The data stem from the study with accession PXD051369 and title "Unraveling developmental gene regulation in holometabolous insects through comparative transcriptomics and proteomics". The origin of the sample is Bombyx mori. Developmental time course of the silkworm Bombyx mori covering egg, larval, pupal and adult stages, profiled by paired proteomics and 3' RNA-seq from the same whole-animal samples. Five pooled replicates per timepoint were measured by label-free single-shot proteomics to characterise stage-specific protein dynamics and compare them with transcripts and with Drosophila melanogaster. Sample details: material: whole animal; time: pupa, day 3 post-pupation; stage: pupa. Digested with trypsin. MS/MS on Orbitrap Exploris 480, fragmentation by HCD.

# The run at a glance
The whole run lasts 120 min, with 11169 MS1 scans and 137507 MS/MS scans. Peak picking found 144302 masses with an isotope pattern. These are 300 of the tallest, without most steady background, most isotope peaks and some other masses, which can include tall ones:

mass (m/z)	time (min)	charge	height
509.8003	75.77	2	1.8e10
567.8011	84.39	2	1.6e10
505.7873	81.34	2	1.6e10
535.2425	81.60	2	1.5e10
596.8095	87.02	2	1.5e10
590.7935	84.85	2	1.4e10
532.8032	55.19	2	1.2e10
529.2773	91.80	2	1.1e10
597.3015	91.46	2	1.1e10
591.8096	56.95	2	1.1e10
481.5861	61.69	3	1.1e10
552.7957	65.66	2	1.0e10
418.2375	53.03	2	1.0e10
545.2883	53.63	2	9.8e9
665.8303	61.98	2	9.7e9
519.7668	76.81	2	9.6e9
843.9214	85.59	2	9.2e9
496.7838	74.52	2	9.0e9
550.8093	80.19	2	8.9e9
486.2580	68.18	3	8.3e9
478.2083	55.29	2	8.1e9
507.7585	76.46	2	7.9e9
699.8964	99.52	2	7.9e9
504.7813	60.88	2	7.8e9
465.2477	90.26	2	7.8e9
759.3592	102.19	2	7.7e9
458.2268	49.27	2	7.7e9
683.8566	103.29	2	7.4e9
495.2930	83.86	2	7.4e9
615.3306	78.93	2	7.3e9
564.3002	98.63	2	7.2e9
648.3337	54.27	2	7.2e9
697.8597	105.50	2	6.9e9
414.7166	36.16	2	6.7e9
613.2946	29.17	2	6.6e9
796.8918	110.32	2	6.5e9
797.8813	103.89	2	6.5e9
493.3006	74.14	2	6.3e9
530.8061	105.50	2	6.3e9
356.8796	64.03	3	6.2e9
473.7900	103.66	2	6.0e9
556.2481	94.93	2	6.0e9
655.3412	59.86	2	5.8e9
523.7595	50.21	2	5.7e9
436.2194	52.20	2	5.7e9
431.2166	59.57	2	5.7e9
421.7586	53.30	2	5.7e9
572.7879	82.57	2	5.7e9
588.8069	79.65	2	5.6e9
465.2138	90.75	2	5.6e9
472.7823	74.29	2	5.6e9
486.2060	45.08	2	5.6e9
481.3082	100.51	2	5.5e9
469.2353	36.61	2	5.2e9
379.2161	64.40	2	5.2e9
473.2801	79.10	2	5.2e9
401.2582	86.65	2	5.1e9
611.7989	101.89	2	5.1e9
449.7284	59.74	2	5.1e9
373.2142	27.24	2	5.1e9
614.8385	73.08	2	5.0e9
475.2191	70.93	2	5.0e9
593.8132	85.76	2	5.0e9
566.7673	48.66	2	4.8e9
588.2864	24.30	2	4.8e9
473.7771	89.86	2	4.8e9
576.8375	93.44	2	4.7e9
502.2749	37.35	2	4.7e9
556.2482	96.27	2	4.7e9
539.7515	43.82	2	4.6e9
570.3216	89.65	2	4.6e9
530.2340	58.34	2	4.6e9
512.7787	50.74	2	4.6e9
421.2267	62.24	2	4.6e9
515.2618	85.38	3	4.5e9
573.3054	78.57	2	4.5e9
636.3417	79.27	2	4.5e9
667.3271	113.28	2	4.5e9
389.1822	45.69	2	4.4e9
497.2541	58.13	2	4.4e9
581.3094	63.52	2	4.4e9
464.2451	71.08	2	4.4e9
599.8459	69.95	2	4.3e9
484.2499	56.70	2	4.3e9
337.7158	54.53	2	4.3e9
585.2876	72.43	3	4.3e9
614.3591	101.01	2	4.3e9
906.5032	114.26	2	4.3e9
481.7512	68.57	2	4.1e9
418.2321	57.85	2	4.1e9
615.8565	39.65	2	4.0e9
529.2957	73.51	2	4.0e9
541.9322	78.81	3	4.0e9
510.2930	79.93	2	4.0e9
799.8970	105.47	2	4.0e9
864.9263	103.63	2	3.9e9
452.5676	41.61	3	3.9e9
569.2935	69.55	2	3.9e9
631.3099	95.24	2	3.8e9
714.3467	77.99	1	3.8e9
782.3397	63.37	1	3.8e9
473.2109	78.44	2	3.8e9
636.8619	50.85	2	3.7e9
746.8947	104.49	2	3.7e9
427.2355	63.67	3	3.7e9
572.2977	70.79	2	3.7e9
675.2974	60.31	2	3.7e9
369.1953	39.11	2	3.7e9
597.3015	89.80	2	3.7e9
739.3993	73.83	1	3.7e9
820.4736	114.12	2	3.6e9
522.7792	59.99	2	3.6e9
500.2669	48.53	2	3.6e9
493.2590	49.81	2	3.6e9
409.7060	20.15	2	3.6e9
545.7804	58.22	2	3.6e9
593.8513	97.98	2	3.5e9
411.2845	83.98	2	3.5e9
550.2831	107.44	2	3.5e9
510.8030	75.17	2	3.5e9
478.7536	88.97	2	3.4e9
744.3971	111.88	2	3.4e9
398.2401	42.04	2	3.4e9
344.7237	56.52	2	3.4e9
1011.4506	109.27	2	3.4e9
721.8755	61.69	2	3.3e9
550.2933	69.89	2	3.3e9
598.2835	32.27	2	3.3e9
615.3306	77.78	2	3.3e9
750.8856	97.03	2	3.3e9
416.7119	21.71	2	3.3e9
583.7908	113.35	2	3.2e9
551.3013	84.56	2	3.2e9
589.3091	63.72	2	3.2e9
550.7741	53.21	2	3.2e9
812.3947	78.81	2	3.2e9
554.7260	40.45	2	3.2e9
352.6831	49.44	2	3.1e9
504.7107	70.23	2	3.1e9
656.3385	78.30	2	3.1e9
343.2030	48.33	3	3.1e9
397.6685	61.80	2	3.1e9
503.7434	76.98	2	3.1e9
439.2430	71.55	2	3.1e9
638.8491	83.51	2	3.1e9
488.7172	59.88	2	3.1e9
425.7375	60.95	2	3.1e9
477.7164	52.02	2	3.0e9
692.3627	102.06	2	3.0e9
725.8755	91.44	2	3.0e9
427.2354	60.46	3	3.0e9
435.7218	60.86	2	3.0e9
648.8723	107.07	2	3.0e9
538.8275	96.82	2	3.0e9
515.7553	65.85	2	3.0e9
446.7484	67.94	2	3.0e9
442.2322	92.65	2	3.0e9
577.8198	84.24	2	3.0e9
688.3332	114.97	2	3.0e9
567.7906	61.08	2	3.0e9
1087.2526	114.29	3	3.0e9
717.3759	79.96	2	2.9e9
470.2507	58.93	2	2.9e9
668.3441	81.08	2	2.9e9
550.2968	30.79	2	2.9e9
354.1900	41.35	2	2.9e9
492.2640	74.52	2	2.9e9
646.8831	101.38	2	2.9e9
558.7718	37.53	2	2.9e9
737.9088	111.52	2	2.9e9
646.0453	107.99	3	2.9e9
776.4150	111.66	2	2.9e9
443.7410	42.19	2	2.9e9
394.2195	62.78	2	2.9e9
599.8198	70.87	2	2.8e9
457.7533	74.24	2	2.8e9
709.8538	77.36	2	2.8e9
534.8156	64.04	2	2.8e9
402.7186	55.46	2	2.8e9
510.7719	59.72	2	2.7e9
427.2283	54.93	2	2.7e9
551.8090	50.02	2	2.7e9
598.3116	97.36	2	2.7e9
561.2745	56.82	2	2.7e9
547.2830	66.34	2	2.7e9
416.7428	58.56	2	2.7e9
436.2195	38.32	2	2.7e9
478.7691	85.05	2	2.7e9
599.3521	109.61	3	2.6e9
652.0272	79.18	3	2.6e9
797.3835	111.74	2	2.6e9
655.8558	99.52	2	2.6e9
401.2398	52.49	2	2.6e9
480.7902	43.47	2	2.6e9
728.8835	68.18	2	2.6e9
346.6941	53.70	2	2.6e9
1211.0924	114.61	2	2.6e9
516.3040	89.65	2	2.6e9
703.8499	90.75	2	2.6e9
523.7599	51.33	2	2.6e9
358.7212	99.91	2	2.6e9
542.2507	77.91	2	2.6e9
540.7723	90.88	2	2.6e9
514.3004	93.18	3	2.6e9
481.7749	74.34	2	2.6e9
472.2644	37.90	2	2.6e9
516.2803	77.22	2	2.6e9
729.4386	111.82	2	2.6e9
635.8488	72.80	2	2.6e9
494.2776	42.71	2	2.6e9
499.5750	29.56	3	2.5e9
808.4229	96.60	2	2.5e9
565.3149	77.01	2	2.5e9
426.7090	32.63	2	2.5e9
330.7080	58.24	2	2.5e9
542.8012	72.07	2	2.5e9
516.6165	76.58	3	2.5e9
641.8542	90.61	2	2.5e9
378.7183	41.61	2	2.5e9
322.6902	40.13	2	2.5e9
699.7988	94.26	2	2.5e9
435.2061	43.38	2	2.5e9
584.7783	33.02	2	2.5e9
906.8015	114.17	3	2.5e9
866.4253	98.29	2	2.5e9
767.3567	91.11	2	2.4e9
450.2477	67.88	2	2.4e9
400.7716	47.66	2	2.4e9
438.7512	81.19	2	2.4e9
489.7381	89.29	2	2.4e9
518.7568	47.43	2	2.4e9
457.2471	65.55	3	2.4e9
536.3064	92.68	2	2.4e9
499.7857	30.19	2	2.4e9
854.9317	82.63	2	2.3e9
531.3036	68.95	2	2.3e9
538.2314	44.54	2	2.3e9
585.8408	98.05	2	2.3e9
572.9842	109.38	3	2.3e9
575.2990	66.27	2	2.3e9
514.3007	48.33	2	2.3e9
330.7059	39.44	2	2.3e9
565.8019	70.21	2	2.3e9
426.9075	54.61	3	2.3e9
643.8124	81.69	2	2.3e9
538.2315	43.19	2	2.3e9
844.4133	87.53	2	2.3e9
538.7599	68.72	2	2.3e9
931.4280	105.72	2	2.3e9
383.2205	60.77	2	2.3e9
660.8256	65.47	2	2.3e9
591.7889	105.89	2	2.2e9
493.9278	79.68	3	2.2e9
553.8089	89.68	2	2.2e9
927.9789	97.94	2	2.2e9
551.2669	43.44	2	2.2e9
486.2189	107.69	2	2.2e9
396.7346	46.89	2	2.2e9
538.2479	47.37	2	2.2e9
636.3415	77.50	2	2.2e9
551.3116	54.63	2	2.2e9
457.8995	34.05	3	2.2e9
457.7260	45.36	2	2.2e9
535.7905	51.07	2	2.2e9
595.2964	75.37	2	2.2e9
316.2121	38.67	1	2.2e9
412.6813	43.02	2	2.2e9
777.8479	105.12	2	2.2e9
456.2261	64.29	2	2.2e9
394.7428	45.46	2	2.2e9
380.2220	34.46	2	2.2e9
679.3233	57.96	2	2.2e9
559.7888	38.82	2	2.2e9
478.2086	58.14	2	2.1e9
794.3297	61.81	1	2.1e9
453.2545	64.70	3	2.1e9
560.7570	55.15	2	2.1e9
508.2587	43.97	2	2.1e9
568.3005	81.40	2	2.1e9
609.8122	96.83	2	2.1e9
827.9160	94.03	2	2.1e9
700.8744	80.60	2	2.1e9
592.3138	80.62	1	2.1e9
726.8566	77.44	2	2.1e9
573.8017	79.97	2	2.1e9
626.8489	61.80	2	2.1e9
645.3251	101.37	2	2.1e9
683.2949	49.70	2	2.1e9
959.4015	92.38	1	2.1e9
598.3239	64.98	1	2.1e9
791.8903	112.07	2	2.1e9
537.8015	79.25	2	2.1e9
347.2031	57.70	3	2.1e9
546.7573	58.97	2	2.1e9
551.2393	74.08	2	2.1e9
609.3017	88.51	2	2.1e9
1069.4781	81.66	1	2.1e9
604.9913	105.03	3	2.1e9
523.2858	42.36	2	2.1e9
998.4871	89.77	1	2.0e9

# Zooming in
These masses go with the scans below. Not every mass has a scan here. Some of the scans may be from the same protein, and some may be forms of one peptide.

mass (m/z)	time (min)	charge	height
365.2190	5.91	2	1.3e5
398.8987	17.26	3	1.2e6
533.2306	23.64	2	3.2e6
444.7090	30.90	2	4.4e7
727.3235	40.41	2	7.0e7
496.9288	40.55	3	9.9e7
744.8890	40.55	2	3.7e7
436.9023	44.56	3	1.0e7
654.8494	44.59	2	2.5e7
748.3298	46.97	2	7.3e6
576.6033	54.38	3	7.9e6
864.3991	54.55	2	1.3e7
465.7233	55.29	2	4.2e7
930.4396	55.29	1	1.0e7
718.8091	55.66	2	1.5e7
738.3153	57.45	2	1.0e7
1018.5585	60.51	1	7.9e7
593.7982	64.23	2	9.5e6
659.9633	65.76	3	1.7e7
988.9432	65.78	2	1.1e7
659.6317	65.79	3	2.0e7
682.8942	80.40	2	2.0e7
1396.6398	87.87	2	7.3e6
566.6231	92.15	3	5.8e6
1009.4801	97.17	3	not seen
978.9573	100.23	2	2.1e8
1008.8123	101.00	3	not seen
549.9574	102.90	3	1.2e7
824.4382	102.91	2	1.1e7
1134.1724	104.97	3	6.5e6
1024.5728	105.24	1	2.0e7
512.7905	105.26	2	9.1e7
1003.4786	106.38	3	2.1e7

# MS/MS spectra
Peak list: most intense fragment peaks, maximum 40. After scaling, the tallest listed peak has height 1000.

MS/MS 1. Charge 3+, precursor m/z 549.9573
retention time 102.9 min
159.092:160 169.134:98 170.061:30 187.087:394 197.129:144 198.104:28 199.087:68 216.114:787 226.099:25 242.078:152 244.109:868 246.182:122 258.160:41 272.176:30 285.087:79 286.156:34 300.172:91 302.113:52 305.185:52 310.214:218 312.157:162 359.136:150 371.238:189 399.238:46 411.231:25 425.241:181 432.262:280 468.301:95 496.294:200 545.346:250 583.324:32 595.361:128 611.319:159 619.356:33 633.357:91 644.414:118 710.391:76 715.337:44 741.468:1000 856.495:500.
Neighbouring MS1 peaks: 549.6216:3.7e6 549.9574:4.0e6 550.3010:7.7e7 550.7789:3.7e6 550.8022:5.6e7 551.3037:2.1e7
Peak identities:
- 159.092: imm. W
- 633.357: y6
- 305.185: y3
- 715.337: b6
Candidate: VSHYLDWISQITGK via the M+1 peak
ID confidence: low, 45%
From: Phenoloxidase-activating factor 2 (A0A8R2HNU8), if the peptide is right

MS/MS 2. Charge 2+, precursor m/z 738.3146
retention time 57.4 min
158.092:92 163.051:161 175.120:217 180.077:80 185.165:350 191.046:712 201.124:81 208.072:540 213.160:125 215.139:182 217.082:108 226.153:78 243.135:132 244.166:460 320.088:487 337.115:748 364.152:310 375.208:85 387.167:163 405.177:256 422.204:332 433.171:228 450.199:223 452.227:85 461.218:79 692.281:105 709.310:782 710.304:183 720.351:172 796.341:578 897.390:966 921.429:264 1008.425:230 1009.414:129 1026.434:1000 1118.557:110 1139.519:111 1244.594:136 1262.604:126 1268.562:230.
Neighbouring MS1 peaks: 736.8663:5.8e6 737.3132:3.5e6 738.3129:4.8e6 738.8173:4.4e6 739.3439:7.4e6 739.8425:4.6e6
Peak identities: nothing assigned
Candidate: none found

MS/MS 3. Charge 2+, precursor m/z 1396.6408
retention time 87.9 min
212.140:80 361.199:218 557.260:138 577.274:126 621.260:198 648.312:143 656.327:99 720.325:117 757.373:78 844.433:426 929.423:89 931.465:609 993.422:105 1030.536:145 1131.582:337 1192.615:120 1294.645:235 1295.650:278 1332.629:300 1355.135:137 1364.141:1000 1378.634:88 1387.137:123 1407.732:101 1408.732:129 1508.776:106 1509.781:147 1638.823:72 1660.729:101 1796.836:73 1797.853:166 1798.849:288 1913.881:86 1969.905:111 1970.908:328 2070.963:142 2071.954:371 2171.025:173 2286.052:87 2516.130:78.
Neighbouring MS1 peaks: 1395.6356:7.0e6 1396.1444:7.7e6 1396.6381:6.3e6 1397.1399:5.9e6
Peak identities: nothing assigned
Candidate: no peptide assigned
Some peaks fit a peptide that may have been co-isolated: KM(+15.99)ETDVTGDC(+57.02)ETLYTVSPVASEWR, 2+, precursor 1395.64. Ions: y2 361.199, y4 577.274, b5 621.260, y5 648.312, b6 720.325, y7 844.433, y8 931.465, b9 993.422, y9 1030.536, y10 1131.582, y11 1294.645, y12 1407.732, y13 1508.776, y15 1797.853, y17 1969.905

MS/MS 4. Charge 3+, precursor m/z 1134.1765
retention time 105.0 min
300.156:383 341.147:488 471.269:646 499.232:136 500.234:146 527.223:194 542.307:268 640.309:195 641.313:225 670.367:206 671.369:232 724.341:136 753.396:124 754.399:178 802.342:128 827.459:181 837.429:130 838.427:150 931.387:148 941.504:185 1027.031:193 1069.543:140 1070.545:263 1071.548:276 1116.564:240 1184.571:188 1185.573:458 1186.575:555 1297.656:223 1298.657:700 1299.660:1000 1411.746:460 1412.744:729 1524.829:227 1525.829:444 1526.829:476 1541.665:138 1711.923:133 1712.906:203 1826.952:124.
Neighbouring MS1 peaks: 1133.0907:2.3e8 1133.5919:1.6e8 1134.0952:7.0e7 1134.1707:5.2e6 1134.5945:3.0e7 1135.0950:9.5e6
Peak identities:
- 300.156: b3
- 931.387: y8
- 1541.665: y13
- 802.342: y7
Candidate: VEAIDAPYDTHC(+57.02)GVFAIGYQYVESTGSC(+57.02)YK
ID confidence: low, 60%
From: Immulectin (692630, Q7Z1E5), if the peptide is right
Another precursor seems to contribute: LTPENWLILDENGVQAPAQR, 2+, precursor 1132.59. Ions: y4 471.269, y5 542.307, y6 670.367, y10 1069.543, y11 1184.571, y12 1297.656

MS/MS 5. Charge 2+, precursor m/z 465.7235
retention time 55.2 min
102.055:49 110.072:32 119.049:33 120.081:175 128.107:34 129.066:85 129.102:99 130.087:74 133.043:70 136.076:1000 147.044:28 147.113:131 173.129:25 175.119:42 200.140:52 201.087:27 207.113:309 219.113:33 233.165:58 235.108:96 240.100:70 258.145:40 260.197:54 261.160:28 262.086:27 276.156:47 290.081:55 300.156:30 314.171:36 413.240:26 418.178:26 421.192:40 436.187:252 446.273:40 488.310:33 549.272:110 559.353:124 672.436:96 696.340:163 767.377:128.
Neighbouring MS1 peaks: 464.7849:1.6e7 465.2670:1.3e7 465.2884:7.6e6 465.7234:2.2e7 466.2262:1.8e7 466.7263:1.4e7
Peak identities:
- 136.076: imm. Y
- 207.113: a2
- 436.187: y3
- 120.081: imm. F
- 696.340: y5
- 147.113: y1
- 767.377: y6
- 549.272: y4
- 129.102: y1-H2O
- 235.108: b2
- 130.087: y1-NH3
- 133.043: imm. C(cam)
- 233.165: int(FI-CO)
- 290.081: int(C(+57.02)E)
- 102.055: imm. E
- 276.156: y2
- 258.145: y2-H2O
- 421.192: int(FIC(+57.02))
- 219.113: int(AF)
- 261.160: int(FI)
- 262.086: int(C(+57.02)E-CO)
- 418.178: y3-H2O
Candidate: YAFIC(+57.02)EK
ID confidence: high, 99%
From: Immulectin (692630, Q7Z1E5)

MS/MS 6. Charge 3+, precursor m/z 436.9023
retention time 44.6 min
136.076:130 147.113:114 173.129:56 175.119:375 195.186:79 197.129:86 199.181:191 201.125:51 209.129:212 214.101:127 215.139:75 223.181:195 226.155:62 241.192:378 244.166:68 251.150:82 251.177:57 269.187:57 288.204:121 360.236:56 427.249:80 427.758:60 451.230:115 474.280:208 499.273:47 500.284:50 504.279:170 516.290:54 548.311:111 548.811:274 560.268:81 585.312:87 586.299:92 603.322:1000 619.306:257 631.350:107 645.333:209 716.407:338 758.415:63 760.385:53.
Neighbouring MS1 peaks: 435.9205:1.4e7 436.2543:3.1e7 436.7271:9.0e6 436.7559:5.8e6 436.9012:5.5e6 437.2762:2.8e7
Peak identities:
- 451.230: b4
- 147.113: y1
- 631.350: y5
- 251.150: b2
Candidate: HLAEINQLNEK
ID confidence: fairly high, 90%
From: BCP inhibitor (bcpi, Q9XZP6)

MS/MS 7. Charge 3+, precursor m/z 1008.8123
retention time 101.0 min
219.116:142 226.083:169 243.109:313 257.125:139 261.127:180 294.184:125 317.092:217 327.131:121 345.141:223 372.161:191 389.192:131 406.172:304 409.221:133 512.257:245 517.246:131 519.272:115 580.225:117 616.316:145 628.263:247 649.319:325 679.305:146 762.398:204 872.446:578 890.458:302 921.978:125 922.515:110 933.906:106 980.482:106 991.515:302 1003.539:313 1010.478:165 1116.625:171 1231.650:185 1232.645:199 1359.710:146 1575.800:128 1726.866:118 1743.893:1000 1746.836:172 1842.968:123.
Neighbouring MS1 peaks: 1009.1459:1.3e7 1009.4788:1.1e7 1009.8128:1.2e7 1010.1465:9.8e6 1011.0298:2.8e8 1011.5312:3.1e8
Peak identities:
- 1743.893: y15
- 872.446: y15 2+
- 649.319: y5
- 1003.539: y8
- 890.458: y7
- 628.263: int(PASEQD)
- 512.257: y4
- 345.141: int(SEQ)
- 317.092: b3-H2O
- 762.398: y6
- 1232.645: y10 M+1
- 1231.650: y10
- 261.127: int(LM(+15.99))
- 1116.625: y9
- 1359.710: y11
- 257.125: int(GAQ)
- 1575.800: y13
- 921.978: y16 2+
- 294.184: y2
- 1842.968: y16
- 327.131: int(SEQ-H2O)
- 1726.866: y15-NH3
Candidate: SSC(+57.02)TTEGAQLM(+15.99)VPASEQDIIQLHSMFK
ID confidence: fairly high, 90%
From: Immulectin (692630, Q7Z1E5)

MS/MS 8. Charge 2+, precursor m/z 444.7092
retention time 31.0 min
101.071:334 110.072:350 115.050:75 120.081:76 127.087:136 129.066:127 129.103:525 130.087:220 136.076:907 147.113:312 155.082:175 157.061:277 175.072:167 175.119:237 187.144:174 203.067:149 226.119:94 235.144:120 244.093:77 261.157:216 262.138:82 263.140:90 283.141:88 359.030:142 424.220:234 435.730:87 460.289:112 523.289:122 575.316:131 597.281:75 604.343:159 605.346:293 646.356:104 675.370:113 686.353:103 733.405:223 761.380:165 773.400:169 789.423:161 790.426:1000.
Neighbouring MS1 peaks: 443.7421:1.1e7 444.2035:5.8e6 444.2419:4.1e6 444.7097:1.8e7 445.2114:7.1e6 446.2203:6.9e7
Peak identities:
- 136.076: imm. Y
- 129.103: y1-H2O
- 147.113: y1
- 424.220: y3
- 130.087: y1-NH3
- 261.157: y2
- 175.072: a2
- 203.067: b2
- 523.289: y4
- 686.353: y5
Candidate: SDYVYNK
ID confidence: high, 99%
From: Immulectin (692630, Q7Z1E5)
Another precursor seems to contribute: GADADVSVR, 2+, precursor 445.22. Ions: b2 129.066, y1 175.119, b3 244.093, y4 460.289, y5 575.316, y6 646.356, y7 761.380

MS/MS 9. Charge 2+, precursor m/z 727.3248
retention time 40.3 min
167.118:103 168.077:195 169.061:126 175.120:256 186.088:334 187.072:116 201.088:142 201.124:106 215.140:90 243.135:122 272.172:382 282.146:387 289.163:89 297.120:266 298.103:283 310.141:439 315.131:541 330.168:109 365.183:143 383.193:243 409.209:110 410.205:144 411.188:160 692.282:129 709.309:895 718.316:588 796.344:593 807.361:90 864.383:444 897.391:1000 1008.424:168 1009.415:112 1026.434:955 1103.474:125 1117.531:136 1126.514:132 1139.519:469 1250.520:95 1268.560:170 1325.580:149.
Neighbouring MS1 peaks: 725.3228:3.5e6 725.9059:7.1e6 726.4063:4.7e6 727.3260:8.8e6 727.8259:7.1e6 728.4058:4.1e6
Peak identities:
- 897.391: y7
- 1026.434: y8
- 709.309: y5
- 796.344: y6
- 718.316: precursor-H2O 2+
- 315.131: b3
- 1139.519: y9
- 186.088: b2
- 298.103: b3-NH3
- 297.120: b3-H2O
- 175.120: y1
- 168.077: b2-H2O
- 1268.560: y10
- 1008.424: y8-H2O
- 411.188: b4-NH3
- 1325.580: y11
- 410.205: b4-H2O
- 692.282: y5-NH3
- 169.061: b2-NH3
- 243.135: int(EI)
- 187.072: int(GE)
- 1009.415: y8-NH3
- 215.140: int(EI-CO)
- 289.163: y2
Candidate: QGEIETSPC(+57.02)YNR
ID confidence: high, 99%
From: Immulectin (692630, Q7Z1E5)

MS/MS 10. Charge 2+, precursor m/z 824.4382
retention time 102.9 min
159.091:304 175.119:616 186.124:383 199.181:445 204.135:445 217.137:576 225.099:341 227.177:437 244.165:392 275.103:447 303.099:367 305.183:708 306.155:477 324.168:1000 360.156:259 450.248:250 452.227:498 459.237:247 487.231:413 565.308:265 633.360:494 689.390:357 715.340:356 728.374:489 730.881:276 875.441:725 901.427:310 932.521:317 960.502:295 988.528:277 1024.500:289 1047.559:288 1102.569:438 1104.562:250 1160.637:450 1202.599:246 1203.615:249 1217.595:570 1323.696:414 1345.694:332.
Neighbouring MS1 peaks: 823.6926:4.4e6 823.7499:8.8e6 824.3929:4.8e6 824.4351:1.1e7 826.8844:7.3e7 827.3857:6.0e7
Peak identities:
- 324.168: b3
- 305.183: y3
- 633.360: y6
- 306.155: b3-H2O
- 1160.637: y10
- 204.135: y2
- 1323.696: y11
- 487.231: b4
- 186.124: y2-H2O
- 715.340: b6
- 932.521: y8
- 901.427: b7
- 159.091: imm. W
- 1047.559: y9
- 730.881: y12 2+
- 459.237: a4
Candidate: VSHYLDWISQITGK via the M+1 peak
ID confidence: fairly high, 90%
From: Phenoloxidase-activating factor 2 (A0A8R2HNU8)

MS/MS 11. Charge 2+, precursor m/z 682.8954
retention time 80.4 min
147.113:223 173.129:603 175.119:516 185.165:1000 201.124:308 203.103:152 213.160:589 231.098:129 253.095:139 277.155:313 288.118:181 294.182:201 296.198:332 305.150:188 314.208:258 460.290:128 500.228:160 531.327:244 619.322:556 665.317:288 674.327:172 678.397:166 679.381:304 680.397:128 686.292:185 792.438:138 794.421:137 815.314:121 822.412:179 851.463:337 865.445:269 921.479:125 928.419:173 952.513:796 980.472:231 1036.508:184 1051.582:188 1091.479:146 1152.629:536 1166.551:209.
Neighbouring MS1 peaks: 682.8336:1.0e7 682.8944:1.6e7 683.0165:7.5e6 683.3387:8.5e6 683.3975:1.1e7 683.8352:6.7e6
Peak identities:
- 185.165: a2
- 952.513: y9
- 173.129: int(VT-CO)
- 213.160: b2
- 1152.629: y11
- 851.463: y8
- 296.198: b3-H2O
- 277.155: y2-NH3
- 201.124: int(VT)
- 314.208: b3
- 147.113: y1
- 294.182: y2
- 1051.582: y10
- 203.103: int(TT)
- 460.290: y4-H2O
- 680.397: y6
Candidate: IVTVTGNTTAIFK
ID confidence: high, 99%
From: K Homology domain-containing protein (A0A8R2DKA9)

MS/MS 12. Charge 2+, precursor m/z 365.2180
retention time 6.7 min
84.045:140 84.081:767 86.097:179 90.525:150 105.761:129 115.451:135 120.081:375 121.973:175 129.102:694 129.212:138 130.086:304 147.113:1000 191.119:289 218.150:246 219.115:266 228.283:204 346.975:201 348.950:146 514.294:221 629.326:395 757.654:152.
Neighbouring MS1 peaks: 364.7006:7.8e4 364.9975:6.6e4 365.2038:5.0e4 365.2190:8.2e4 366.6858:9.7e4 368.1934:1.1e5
Peak identities: nothing assigned
Candidate: unknown

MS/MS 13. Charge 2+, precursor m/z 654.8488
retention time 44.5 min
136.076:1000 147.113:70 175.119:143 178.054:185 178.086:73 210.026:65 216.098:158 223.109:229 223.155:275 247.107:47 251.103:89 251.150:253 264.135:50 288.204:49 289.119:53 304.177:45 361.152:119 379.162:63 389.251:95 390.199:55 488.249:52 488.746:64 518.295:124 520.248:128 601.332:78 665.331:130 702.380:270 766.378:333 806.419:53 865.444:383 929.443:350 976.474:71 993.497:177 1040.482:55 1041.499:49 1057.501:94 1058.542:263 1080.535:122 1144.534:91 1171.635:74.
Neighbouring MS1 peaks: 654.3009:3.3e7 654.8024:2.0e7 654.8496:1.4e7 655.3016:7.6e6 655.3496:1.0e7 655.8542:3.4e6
Peak identities:
- 223.155: a2
- 1058.542: y9
- 251.150: b2
- 1171.635: y10
- 147.113: y1
- 390.199: y3
- 806.419: b7
- 304.177: b3-H2O
Candidate: HLAEINQLNEK
ID confidence: high, 99%
From: BCP inhibitor (bcpi, Q9XZP6)
Another precursor seems to contribute: YSQYTM(+15.99)ETLR, 2+, precursor 654.30. Ions: y1 175.119, b2 251.103, y2 288.204, b3 379.162, y3 389.251, y4 518.295, y5 665.331, y6 766.378, y7 929.443, y8 1057.501, y9 1144.534

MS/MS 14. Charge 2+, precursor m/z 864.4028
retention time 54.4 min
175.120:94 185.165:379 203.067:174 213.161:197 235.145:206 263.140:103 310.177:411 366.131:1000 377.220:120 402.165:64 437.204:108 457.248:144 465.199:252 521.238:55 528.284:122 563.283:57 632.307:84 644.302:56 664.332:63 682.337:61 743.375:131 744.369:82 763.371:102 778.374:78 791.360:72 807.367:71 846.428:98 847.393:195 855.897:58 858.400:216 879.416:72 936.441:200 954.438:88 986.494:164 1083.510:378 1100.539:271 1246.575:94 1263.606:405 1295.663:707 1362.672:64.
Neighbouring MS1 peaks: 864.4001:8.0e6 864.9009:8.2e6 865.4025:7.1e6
Relative to scan 8, the neutral mass is about 839.39 Da heavier. Shared peaks include that scan's b2. Shifted by that mass: scan 8's y1 to 986.494 (y8 here), y2 to 1100.539 (y9 here), y3 to 1263.606 (y10 here), y4 to 1362.672 (y11 here).
Peak identities:
- 366.131: b3
- 310.177: y2
- 1263.606: y10
- 1083.510: y9-NH3
- 1100.539: y9
- 465.199: b4
- 858.400: y7
- 235.145: int(YV-CO)
- 203.067: b2
- 986.494: y8
- 457.248: y3
- 743.375: y6
- 528.284: y4
- 437.204: a4
- 263.140: int(YV)
- 763.371: y12 2+
- 1246.575: y10-NH3
- 632.307: y10 2+
- 402.165: int(DTNA)
- 1362.672: y11
- 521.238: int(YNKD)
Candidate: SDYVYNKDTNAFYK
ID confidence: high, 99%
From: Immulectin (692630, Q7Z1E5)

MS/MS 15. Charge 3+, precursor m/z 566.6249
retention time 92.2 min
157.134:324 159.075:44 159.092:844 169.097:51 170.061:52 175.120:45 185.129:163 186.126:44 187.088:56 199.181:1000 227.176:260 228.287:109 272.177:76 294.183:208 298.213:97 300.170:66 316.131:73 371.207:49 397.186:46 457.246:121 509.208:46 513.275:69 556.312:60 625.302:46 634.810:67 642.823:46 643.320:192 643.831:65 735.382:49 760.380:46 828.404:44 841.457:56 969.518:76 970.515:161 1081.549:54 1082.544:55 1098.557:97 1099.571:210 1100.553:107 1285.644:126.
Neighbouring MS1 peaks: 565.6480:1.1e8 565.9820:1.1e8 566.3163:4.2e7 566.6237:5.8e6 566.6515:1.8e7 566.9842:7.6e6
Peak identities:
- 1099.571: y9
- 970.515: y8
- 272.177: y2
- 187.088: b3 2+
- 1082.544: y9-NH3
- 1081.549: y9-H2O
- 175.120: y1
Candidate: EDKPQEQAKEIEPR via the M+1 peak
ID confidence: low, 40%
From: Phenoloxidase-activating factor 2 (A0A8R2HNU8), if the peptide is right

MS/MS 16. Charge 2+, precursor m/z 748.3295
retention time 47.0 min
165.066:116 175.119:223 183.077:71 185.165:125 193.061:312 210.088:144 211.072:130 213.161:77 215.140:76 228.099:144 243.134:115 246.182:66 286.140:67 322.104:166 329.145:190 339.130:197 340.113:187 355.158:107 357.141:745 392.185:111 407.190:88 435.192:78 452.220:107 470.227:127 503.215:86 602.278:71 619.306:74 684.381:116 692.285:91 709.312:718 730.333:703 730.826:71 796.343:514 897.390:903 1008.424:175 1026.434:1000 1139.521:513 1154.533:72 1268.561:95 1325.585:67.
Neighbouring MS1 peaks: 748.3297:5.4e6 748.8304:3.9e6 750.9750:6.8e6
Relative to scan 9, the neutral mass is about 42.01 Da heavier. The peaks in common include that scan's y1, y5, y6, y7, y8, y9, y10 and y11. Moved by the same mass: that scan's b2 to 228.099, b3 to 357.141.
Peak identities:
- 1026.434: y8
- 897.390: y7
- 357.141: b3
- 709.312: y5
- 796.343: y6
- 1139.521: y9
- 175.119: y1
- 339.130: b3-H2O
- 329.145: a3
- 340.113: b3-NH3
- 1008.424: y8-H2O
- 228.099: b2
- 210.088: b2-H2O
- 211.072: b2-NH3
- 470.227: b4
- 243.134: int(EI)
- 1268.561: y10
- 692.285: y5-NH3
- 215.140: int(EI-CO)
- 1325.585: y11
- 286.140: int(TSP)
Candidate: (+42.01)-QGEIETSPC(+57.02)YNR
ID confidence: medium, 80%
From: Immulectin (692630, Q7Z1E5), if the peptide is right

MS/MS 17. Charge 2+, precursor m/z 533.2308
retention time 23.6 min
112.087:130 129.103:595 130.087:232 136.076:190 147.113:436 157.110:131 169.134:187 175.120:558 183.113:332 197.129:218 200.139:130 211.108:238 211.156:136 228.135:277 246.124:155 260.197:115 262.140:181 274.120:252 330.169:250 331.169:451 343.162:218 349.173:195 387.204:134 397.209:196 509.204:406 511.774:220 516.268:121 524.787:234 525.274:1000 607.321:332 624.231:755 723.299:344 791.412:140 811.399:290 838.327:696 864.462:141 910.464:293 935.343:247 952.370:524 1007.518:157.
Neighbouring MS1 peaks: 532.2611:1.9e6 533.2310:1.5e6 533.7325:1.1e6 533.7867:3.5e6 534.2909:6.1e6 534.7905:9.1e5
Peak identities:
- 624.231: y5
- 838.327: y7
- 129.103: y1-H2O
- 952.370: y8
- 147.113: y1
- 509.204: y4
- 723.299: y6
- 228.135: b2
- 935.343: y8-NH3
- 211.108: b2-NH3
- 130.087: y1-NH3
- 343.162: b3
- 349.173: y3
- 262.140: y2
- 200.139: a2
Candidate: LNDVDC(+57.02)SDK
ID confidence: high, 99%
From: Immulectin (692630, Q7Z1E5)

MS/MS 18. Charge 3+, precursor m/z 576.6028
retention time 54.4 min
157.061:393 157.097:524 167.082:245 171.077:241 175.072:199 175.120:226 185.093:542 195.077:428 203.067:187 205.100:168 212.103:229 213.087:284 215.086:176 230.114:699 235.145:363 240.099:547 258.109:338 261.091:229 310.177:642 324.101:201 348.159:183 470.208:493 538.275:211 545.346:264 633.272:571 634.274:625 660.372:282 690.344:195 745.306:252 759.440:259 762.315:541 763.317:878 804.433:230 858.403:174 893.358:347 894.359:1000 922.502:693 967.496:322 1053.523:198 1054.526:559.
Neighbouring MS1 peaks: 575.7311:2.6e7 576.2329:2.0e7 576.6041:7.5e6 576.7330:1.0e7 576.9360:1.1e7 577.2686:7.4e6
The same neutral mass as scan 14, in a different charge state and at about the same time. The peaks in common include that scan's b2, y2 and y7.
Peak identities:
- 310.177: y2
- 175.072: a2
- 203.067: b2
- 858.403: y7
Candidate: SDYVYNKDTNAFYK
ID confidence: low, 60%
From: Immulectin (692630, Q7Z1E5), if the peptide is right

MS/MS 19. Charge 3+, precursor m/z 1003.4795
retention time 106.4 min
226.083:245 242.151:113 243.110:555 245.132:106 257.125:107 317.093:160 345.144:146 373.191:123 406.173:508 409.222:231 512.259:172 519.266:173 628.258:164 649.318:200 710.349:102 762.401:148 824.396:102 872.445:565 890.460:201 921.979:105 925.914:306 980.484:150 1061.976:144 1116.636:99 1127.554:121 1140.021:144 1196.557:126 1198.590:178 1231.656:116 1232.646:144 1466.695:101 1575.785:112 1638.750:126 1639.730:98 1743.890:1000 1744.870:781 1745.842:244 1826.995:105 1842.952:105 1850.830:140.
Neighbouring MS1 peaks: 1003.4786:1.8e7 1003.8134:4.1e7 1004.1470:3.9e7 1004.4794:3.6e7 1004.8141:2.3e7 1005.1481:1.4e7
Compared with scan 7, the neutral mass is about 16.00 Da lighter. Recurring here: that scan's y7, y9, y10, y13, y15, y15 2+, y16 and y16 2+.
Peak identities:
- 1743.890: y15
- 872.445: y15 2+
- 890.460: y7
- 649.318: y5
- 512.259: y4
- 628.258: int(PASEQD)
- 317.093: b3-H2O
- 762.401: y6
- 345.144: int(SEQ)
- 373.191: y6-NH3 2+
- 1231.656: y10
- 1575.785: y13
- 257.125: int(GAQ)
- 921.979: y16 2+
- 1842.952: y16
- 1116.636: y9
Candidate: SSC(+57.02)TTEGAQLMVPASEQDIIQLHSMFK
ID confidence: fairly high, 90%
From: Immulectin (692630, Q7Z1E5)

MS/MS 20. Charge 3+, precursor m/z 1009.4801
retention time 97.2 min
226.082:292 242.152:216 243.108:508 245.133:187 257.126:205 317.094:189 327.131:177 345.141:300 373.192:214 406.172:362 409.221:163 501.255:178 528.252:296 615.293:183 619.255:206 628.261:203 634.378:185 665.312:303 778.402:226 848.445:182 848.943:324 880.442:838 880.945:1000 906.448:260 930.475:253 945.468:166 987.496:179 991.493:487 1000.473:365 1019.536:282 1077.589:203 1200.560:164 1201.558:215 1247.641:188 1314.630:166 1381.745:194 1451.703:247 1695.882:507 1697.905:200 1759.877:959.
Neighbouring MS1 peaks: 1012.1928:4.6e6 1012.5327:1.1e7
Peak identities:
- 880.945: y15 2+ M+1
- 1759.877: y15
- 880.442: y15 2+
- 1695.882: y15-CH4SO
- 848.943: y15-CH4SO 2+ M+1
- 665.312: y5
- 345.141: int(SEQ)
- 528.252: y4
- 1019.536: y8
- 906.448: y7
- 778.402: y6
- 373.192: int(QLM)
- 257.126: int(GAQ)
- 628.261: int(PASEQD)
- 317.094: b3-H2O
- 1247.641: y10
- 848.445: y15-CH4SO 2+
- 327.131: int(SEQ-H2O)
Candidate: SSC(+57.02)TTEGAQLMVPASEQDIIQLHSM(+15.99)FK via the M+2 peak
ID confidence: fairly high, 90%
From: Immulectin (692630, Q7Z1E5)

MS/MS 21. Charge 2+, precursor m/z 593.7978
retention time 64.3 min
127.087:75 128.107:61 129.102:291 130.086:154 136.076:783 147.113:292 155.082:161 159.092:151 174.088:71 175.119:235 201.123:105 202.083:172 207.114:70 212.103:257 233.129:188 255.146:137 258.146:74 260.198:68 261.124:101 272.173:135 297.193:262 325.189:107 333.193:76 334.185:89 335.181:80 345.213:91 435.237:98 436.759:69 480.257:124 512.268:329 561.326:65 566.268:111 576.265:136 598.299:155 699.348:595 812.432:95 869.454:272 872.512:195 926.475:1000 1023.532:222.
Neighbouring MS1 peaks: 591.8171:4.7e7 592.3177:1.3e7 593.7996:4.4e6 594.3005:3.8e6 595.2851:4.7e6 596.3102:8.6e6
Peak identities:
- 926.475: y8
- 136.076: imm. Y
- 699.348: y5
- 512.268: y9 2+
- 869.454: y7
- 212.103: int(PGG)
- 175.119: y1
- 1023.532: y9
- 233.129: a2
- 155.082: int(PG)
- 598.299: y4
- 255.146: y2-NH3
- 272.173: y2
- 325.189: int(PGGI)
- 261.124: b2
- 435.237: y3
- 812.432: y6
- 127.087: int(PG-CO)
Candidate: YPGGITYYPR
ID confidence: high, 99%
From: Large ribosomal subunit protein uL30m (101739135, A0A8R2AMH8)

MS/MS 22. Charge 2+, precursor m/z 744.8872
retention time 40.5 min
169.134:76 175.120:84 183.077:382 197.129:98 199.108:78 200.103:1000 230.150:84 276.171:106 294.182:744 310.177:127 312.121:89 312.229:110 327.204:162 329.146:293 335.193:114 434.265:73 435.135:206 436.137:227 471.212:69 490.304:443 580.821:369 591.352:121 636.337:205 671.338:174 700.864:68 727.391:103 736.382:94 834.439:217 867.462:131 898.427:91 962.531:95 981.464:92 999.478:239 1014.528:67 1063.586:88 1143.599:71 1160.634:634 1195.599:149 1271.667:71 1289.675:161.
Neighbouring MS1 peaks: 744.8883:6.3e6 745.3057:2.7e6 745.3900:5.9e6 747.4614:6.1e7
Peak identities:
- 200.103: b2
- 294.182: y2
- 1160.634: y10
- 490.304: y4
- 183.077: b2-NH3
- 580.821: y10 2+
- 329.146: b3
- 999.478: b9
- 834.439: y7
- 636.337: y11-H2O 2+
- 671.338: int(PTKNET)
- 327.204: int(PTK)
- 1289.675: y11
- 1195.599: b11
- 591.352: y5
- 276.171: y2-H2O
- 197.129: int(PV)
- 962.531: y8
- 736.382: precursor-NH3 2+
- 981.464: b9-H2O
- 898.427: b8
- 312.121: b3-NH3
- 1063.586: y9
- 230.150: int(TK)
- 199.108: int(PT)
- 169.134: int(PV-CO)
- 1271.667: y11-H2O
- 1143.599: y10-NH3
- 700.864: y12-NH3 2+
Candidate: AQEPTKNETPVFK
ID confidence: high, 99%
From: Immulectin (692630, Q7Z1E5)

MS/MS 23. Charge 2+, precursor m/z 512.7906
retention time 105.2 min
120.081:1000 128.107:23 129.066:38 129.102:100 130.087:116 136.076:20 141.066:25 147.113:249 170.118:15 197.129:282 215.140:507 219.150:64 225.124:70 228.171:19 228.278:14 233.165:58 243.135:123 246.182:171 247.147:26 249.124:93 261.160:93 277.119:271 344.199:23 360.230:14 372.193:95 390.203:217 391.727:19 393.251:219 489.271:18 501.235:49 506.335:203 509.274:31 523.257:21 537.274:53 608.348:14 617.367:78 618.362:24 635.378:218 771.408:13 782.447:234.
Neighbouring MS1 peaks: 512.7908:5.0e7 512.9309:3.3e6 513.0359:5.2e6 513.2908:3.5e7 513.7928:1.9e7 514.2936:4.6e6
Peak identities:
- 120.081: imm. F
- 215.140: a2
- 277.119: int(FE)
- 147.113: y1
- 782.447: y6
- 393.251: y3
- 635.378: y5
- 390.203: b3
- 506.335: y4
- 246.182: y2
- 243.135: b2
- 130.087: y1-NH3
- 129.102: y1-H2O
- 372.193: b3-H2O
- 249.124: int(FE-CO)
- 261.160: int(LF)
- 617.367: y5-H2O
- 225.124: b2-H2O
- 219.150: int(FV-CO)
- 233.165: int(LF-CO)
- 537.274: int(FEIF)
- 501.235: b4-H2O
- 247.147: int(FV)
- 228.171: y2-H2O
- 391.727: y6 2+
- 489.271: int(EIFV)
- 360.230: int(IFV)
Candidate: ELFEIFVK
ID confidence: high, 99%
From: BCP inhibitor (bcpi, Q9XZP6)

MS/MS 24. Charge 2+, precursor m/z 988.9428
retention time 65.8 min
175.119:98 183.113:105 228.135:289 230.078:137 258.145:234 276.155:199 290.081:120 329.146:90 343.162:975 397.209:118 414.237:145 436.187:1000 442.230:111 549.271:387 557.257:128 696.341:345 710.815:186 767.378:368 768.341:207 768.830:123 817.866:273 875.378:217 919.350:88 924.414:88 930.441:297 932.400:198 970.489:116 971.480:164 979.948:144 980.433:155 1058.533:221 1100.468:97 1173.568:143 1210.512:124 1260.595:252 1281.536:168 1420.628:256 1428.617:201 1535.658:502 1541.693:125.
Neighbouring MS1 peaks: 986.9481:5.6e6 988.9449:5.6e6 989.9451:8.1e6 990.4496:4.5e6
Against scan 17, the neutral mass is about 911.42 Da heavier. The peaks in common include scan 17's b2 and b3. Moved by the same mass: that scan's y1 to 1058.533 (y8 here), y2 to 1173.568 (y9 here), y3 to 1260.595 (y10 here), y4 to 1420.628 (y11 here), y5 to 1535.658 (y12 here).
Peak identities:
- 436.187: y3
- 343.162: b3
- 1535.658: y12
- 549.271: y4
- 767.378: y6
- 696.341: y5
- 930.441: y7
- 228.135: b2
- 817.866: y13 2+
- 1420.628: y11
- 1260.595: y10
- 258.145: y2-H2O
- 1058.533: y8
- 875.378: y14 2+
- 1428.617: b12
- 276.155: y2
- 932.400: y15 2+
- 710.815: y11 2+
- 1281.536: b11
- 980.433: precursor-NH3 2+
- 414.237: a4
- 979.948: precursor-H2O 2+
- 1173.568: y9
- 230.078: int(ND)
- 557.257: b5
- 1541.693: b13
- 1210.512: b10
- 290.081: int(C(+57.02)E)
- 442.230: b4
- 329.146: int(NDV)
- 919.350: b8
Candidate: LNDVDC(+57.02)SDKYAFIC(+57.02)EK
ID confidence: high, 99%
From: Immulectin (692630, Q7Z1E5)

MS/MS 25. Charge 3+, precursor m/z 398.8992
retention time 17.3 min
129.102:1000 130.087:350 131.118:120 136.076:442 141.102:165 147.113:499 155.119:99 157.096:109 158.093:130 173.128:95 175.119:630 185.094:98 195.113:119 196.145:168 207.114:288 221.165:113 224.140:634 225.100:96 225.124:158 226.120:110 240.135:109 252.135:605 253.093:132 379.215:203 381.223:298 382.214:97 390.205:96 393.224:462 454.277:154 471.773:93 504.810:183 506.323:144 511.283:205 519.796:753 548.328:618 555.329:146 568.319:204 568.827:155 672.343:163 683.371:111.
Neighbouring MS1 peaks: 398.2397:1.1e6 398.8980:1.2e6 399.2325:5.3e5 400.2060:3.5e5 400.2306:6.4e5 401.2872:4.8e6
Peak identities:
- 519.796: y9 2+
- 175.119: y1
- 393.224: precursor-NH3 3+
- 511.283: y9-NH3 2+
- 672.343: y6
- 506.323: b4-NH3
- 158.093: y1-NH3
Candidate: RPLRPQASNR
ID confidence: medium, 70%
From: Phenoloxidase-activating factor 2 (A0A8R2HNU8), if the peptide is right

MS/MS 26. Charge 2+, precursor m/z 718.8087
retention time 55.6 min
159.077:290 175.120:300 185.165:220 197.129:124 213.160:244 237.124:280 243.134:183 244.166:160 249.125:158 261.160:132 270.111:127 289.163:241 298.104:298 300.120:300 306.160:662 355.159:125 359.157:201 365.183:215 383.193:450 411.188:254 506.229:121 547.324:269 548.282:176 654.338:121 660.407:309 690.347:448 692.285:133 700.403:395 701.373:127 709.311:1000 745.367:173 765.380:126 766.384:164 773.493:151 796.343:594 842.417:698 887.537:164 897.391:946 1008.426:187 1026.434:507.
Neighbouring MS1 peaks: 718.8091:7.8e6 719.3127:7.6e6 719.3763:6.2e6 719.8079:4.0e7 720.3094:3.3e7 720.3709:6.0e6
Compared with scan 9, the neutral mass is about 17.03 Da lighter. Recurring here: that scan's y1, y2, y5, y6, y7 and y8. Moved by the same mass: that scan's b3 to 298.104.
Peak identities:
- 709.311: y5
- 897.391: y7
- 796.343: y6
- 1026.434: y8
- 383.193: a4
- 175.120: y1
- 298.104: b3
- 411.188: b4
- 289.163: y2
- 1008.426: y8-H2O
- 692.285: y5-NH3
- 270.111: a3
Candidate: (-17.03)-QGEIETSPC(+57.02)YNR
ID confidence: high, 99%
From: Immulectin (692630, Q7Z1E5)

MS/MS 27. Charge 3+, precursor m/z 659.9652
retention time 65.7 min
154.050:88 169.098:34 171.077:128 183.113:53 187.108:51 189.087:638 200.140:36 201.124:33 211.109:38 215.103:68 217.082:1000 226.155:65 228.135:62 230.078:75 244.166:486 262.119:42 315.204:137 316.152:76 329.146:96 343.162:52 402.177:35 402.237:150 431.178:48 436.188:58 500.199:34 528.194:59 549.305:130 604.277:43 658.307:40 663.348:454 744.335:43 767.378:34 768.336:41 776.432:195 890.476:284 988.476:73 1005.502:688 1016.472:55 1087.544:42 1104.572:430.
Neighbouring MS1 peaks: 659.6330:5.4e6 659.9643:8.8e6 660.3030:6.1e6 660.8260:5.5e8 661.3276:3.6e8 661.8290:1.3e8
Peak identities:
- 228.135: b2
- 436.188: y3
- 343.162: b3
- 768.336: y12 2+
- 211.109: b2-NH3
- 200.140: a2
- 767.378: y6
Candidate: LNDVDC(+57.02)SDKYAFIC(+57.02)EK via the M+1 peak
ID confidence: medium, 75%
From: Immulectin (692630, Q7Z1E5), if the peptide is right

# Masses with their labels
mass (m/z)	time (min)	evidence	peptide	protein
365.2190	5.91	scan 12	unknown	-
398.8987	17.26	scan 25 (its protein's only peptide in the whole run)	RPLRPQASNR (uncertain)	Phenoloxidase-activating factor 2 (A0A8R2HNU8), if the peptide is right (rests on one peptide)
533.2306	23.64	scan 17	LNDVDC(+57.02)SDK	Immulectin (Q7Z1E5)
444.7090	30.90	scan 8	SDYVYNK	Immulectin (Q7Z1E5)
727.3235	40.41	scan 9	QGEIETSPC(+57.02)YNR	Immulectin (Q7Z1E5)
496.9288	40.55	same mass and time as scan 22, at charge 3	AQEPTKNETPVFK	Immulectin (Q7Z1E5)
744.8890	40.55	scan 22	AQEPTKNETPVFK	Immulectin (Q7Z1E5)
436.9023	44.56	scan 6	HLAEINQLNEK	bcpi
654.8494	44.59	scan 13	HLAEINQLNEK	bcpi
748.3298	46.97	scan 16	(+42.01)-QGEIETSPC(+57.02)YNR (uncertain)	Immulectin (Q7Z1E5), if the peptide is right
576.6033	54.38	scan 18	SDYVYNKDTNAFYK (uncertain)	Immulectin (Q7Z1E5), if the peptide is right
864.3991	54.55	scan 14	SDYVYNKDTNAFYK	Immulectin (Q7Z1E5)
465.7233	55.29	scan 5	YAFIC(+57.02)EK	Immulectin (Q7Z1E5)
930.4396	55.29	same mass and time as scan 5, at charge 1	YAFIC(+57.02)EK	Immulectin (Q7Z1E5)
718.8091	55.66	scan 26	(-17.03)-QGEIETSPC(+57.02)YNR	Immulectin (Q7Z1E5)
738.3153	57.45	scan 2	unknown	-
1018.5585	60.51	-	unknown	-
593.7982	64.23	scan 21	YPGGITYYPR	Large ribosomal subunit protein uL30m (A0A8R2AMH8)
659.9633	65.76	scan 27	LNDVDC(+57.02)SDKYAFIC(+57.02)EK via the M+1 peak (uncertain)	Immulectin (Q7Z1E5), if the peptide is right
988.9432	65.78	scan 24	LNDVDC(+57.02)SDKYAFIC(+57.02)EK	Immulectin (Q7Z1E5)
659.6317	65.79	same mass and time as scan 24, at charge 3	LNDVDC(+57.02)SDKYAFIC(+57.02)EK	Immulectin (Q7Z1E5)
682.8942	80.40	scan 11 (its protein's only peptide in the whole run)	IVTVTGNTTAIFK	K Homology domain-containing protein (A0A8R2DKA9) (rests on one peptide)
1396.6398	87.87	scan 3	unknown	-
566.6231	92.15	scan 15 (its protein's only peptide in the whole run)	EDKPQEQAKEIEPR via the M+1 peak (only a guess)	Phenoloxidase-activating factor 2 (A0A8R2HNU8), if the peptide is right (rests on one peptide)
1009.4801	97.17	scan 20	SSC(+57.02)TTEGAQLMVPASEQDIIQLHSM(+15.99)FK via the M+2 peak	Immulectin (Q7Z1E5)
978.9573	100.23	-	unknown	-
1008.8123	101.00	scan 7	SSC(+57.02)TTEGAQLM(+15.99)VPASEQDIIQLHSMFK	Immulectin (Q7Z1E5)
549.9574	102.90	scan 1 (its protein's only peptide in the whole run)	VSHYLDWISQITGK via the M+1 peak (only a guess)	Phenoloxidase-activating factor 2 (A0A8R2HNU8), if the peptide is right (rests on one peptide)
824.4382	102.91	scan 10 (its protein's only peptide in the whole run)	VSHYLDWISQITGK via the M+1 peak	Phenoloxidase-activating factor 2 (A0A8R2HNU8) (rests on one peptide)
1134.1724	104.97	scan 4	VEAIDAPYDTHC(+57.02)GVFAIGYQYVESTGSC(+57.02)YK (uncertain)	Immulectin (Q7Z1E5), if the peptide is right
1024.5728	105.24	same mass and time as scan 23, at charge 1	ELFEIFVK	bcpi
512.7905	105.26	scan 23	ELFEIFVK	bcpi
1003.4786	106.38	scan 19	SSC(+57.02)TTEGAQLMVPASEQDIIQLHSMFK	Immulectin (Q7Z1E5)

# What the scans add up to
- Scans 5, 7, 8, 9, 14, 17, 19, 20, 22, 24 and 26: 8 peptides of Immulectin (692630, Q7Z1E5). These scans cover residues 27-40, 53-79, 131-142, 237-249 and 288-303 of its 307 residues. Scans 4, 16, 18 and 27 may belong here too.
- Scans 6, 13 and 23: 2 peptides of BCP inhibitor (bcpi, Q9XZP6). These scans cover residues 34-41 and 63-73 of its 105 residues.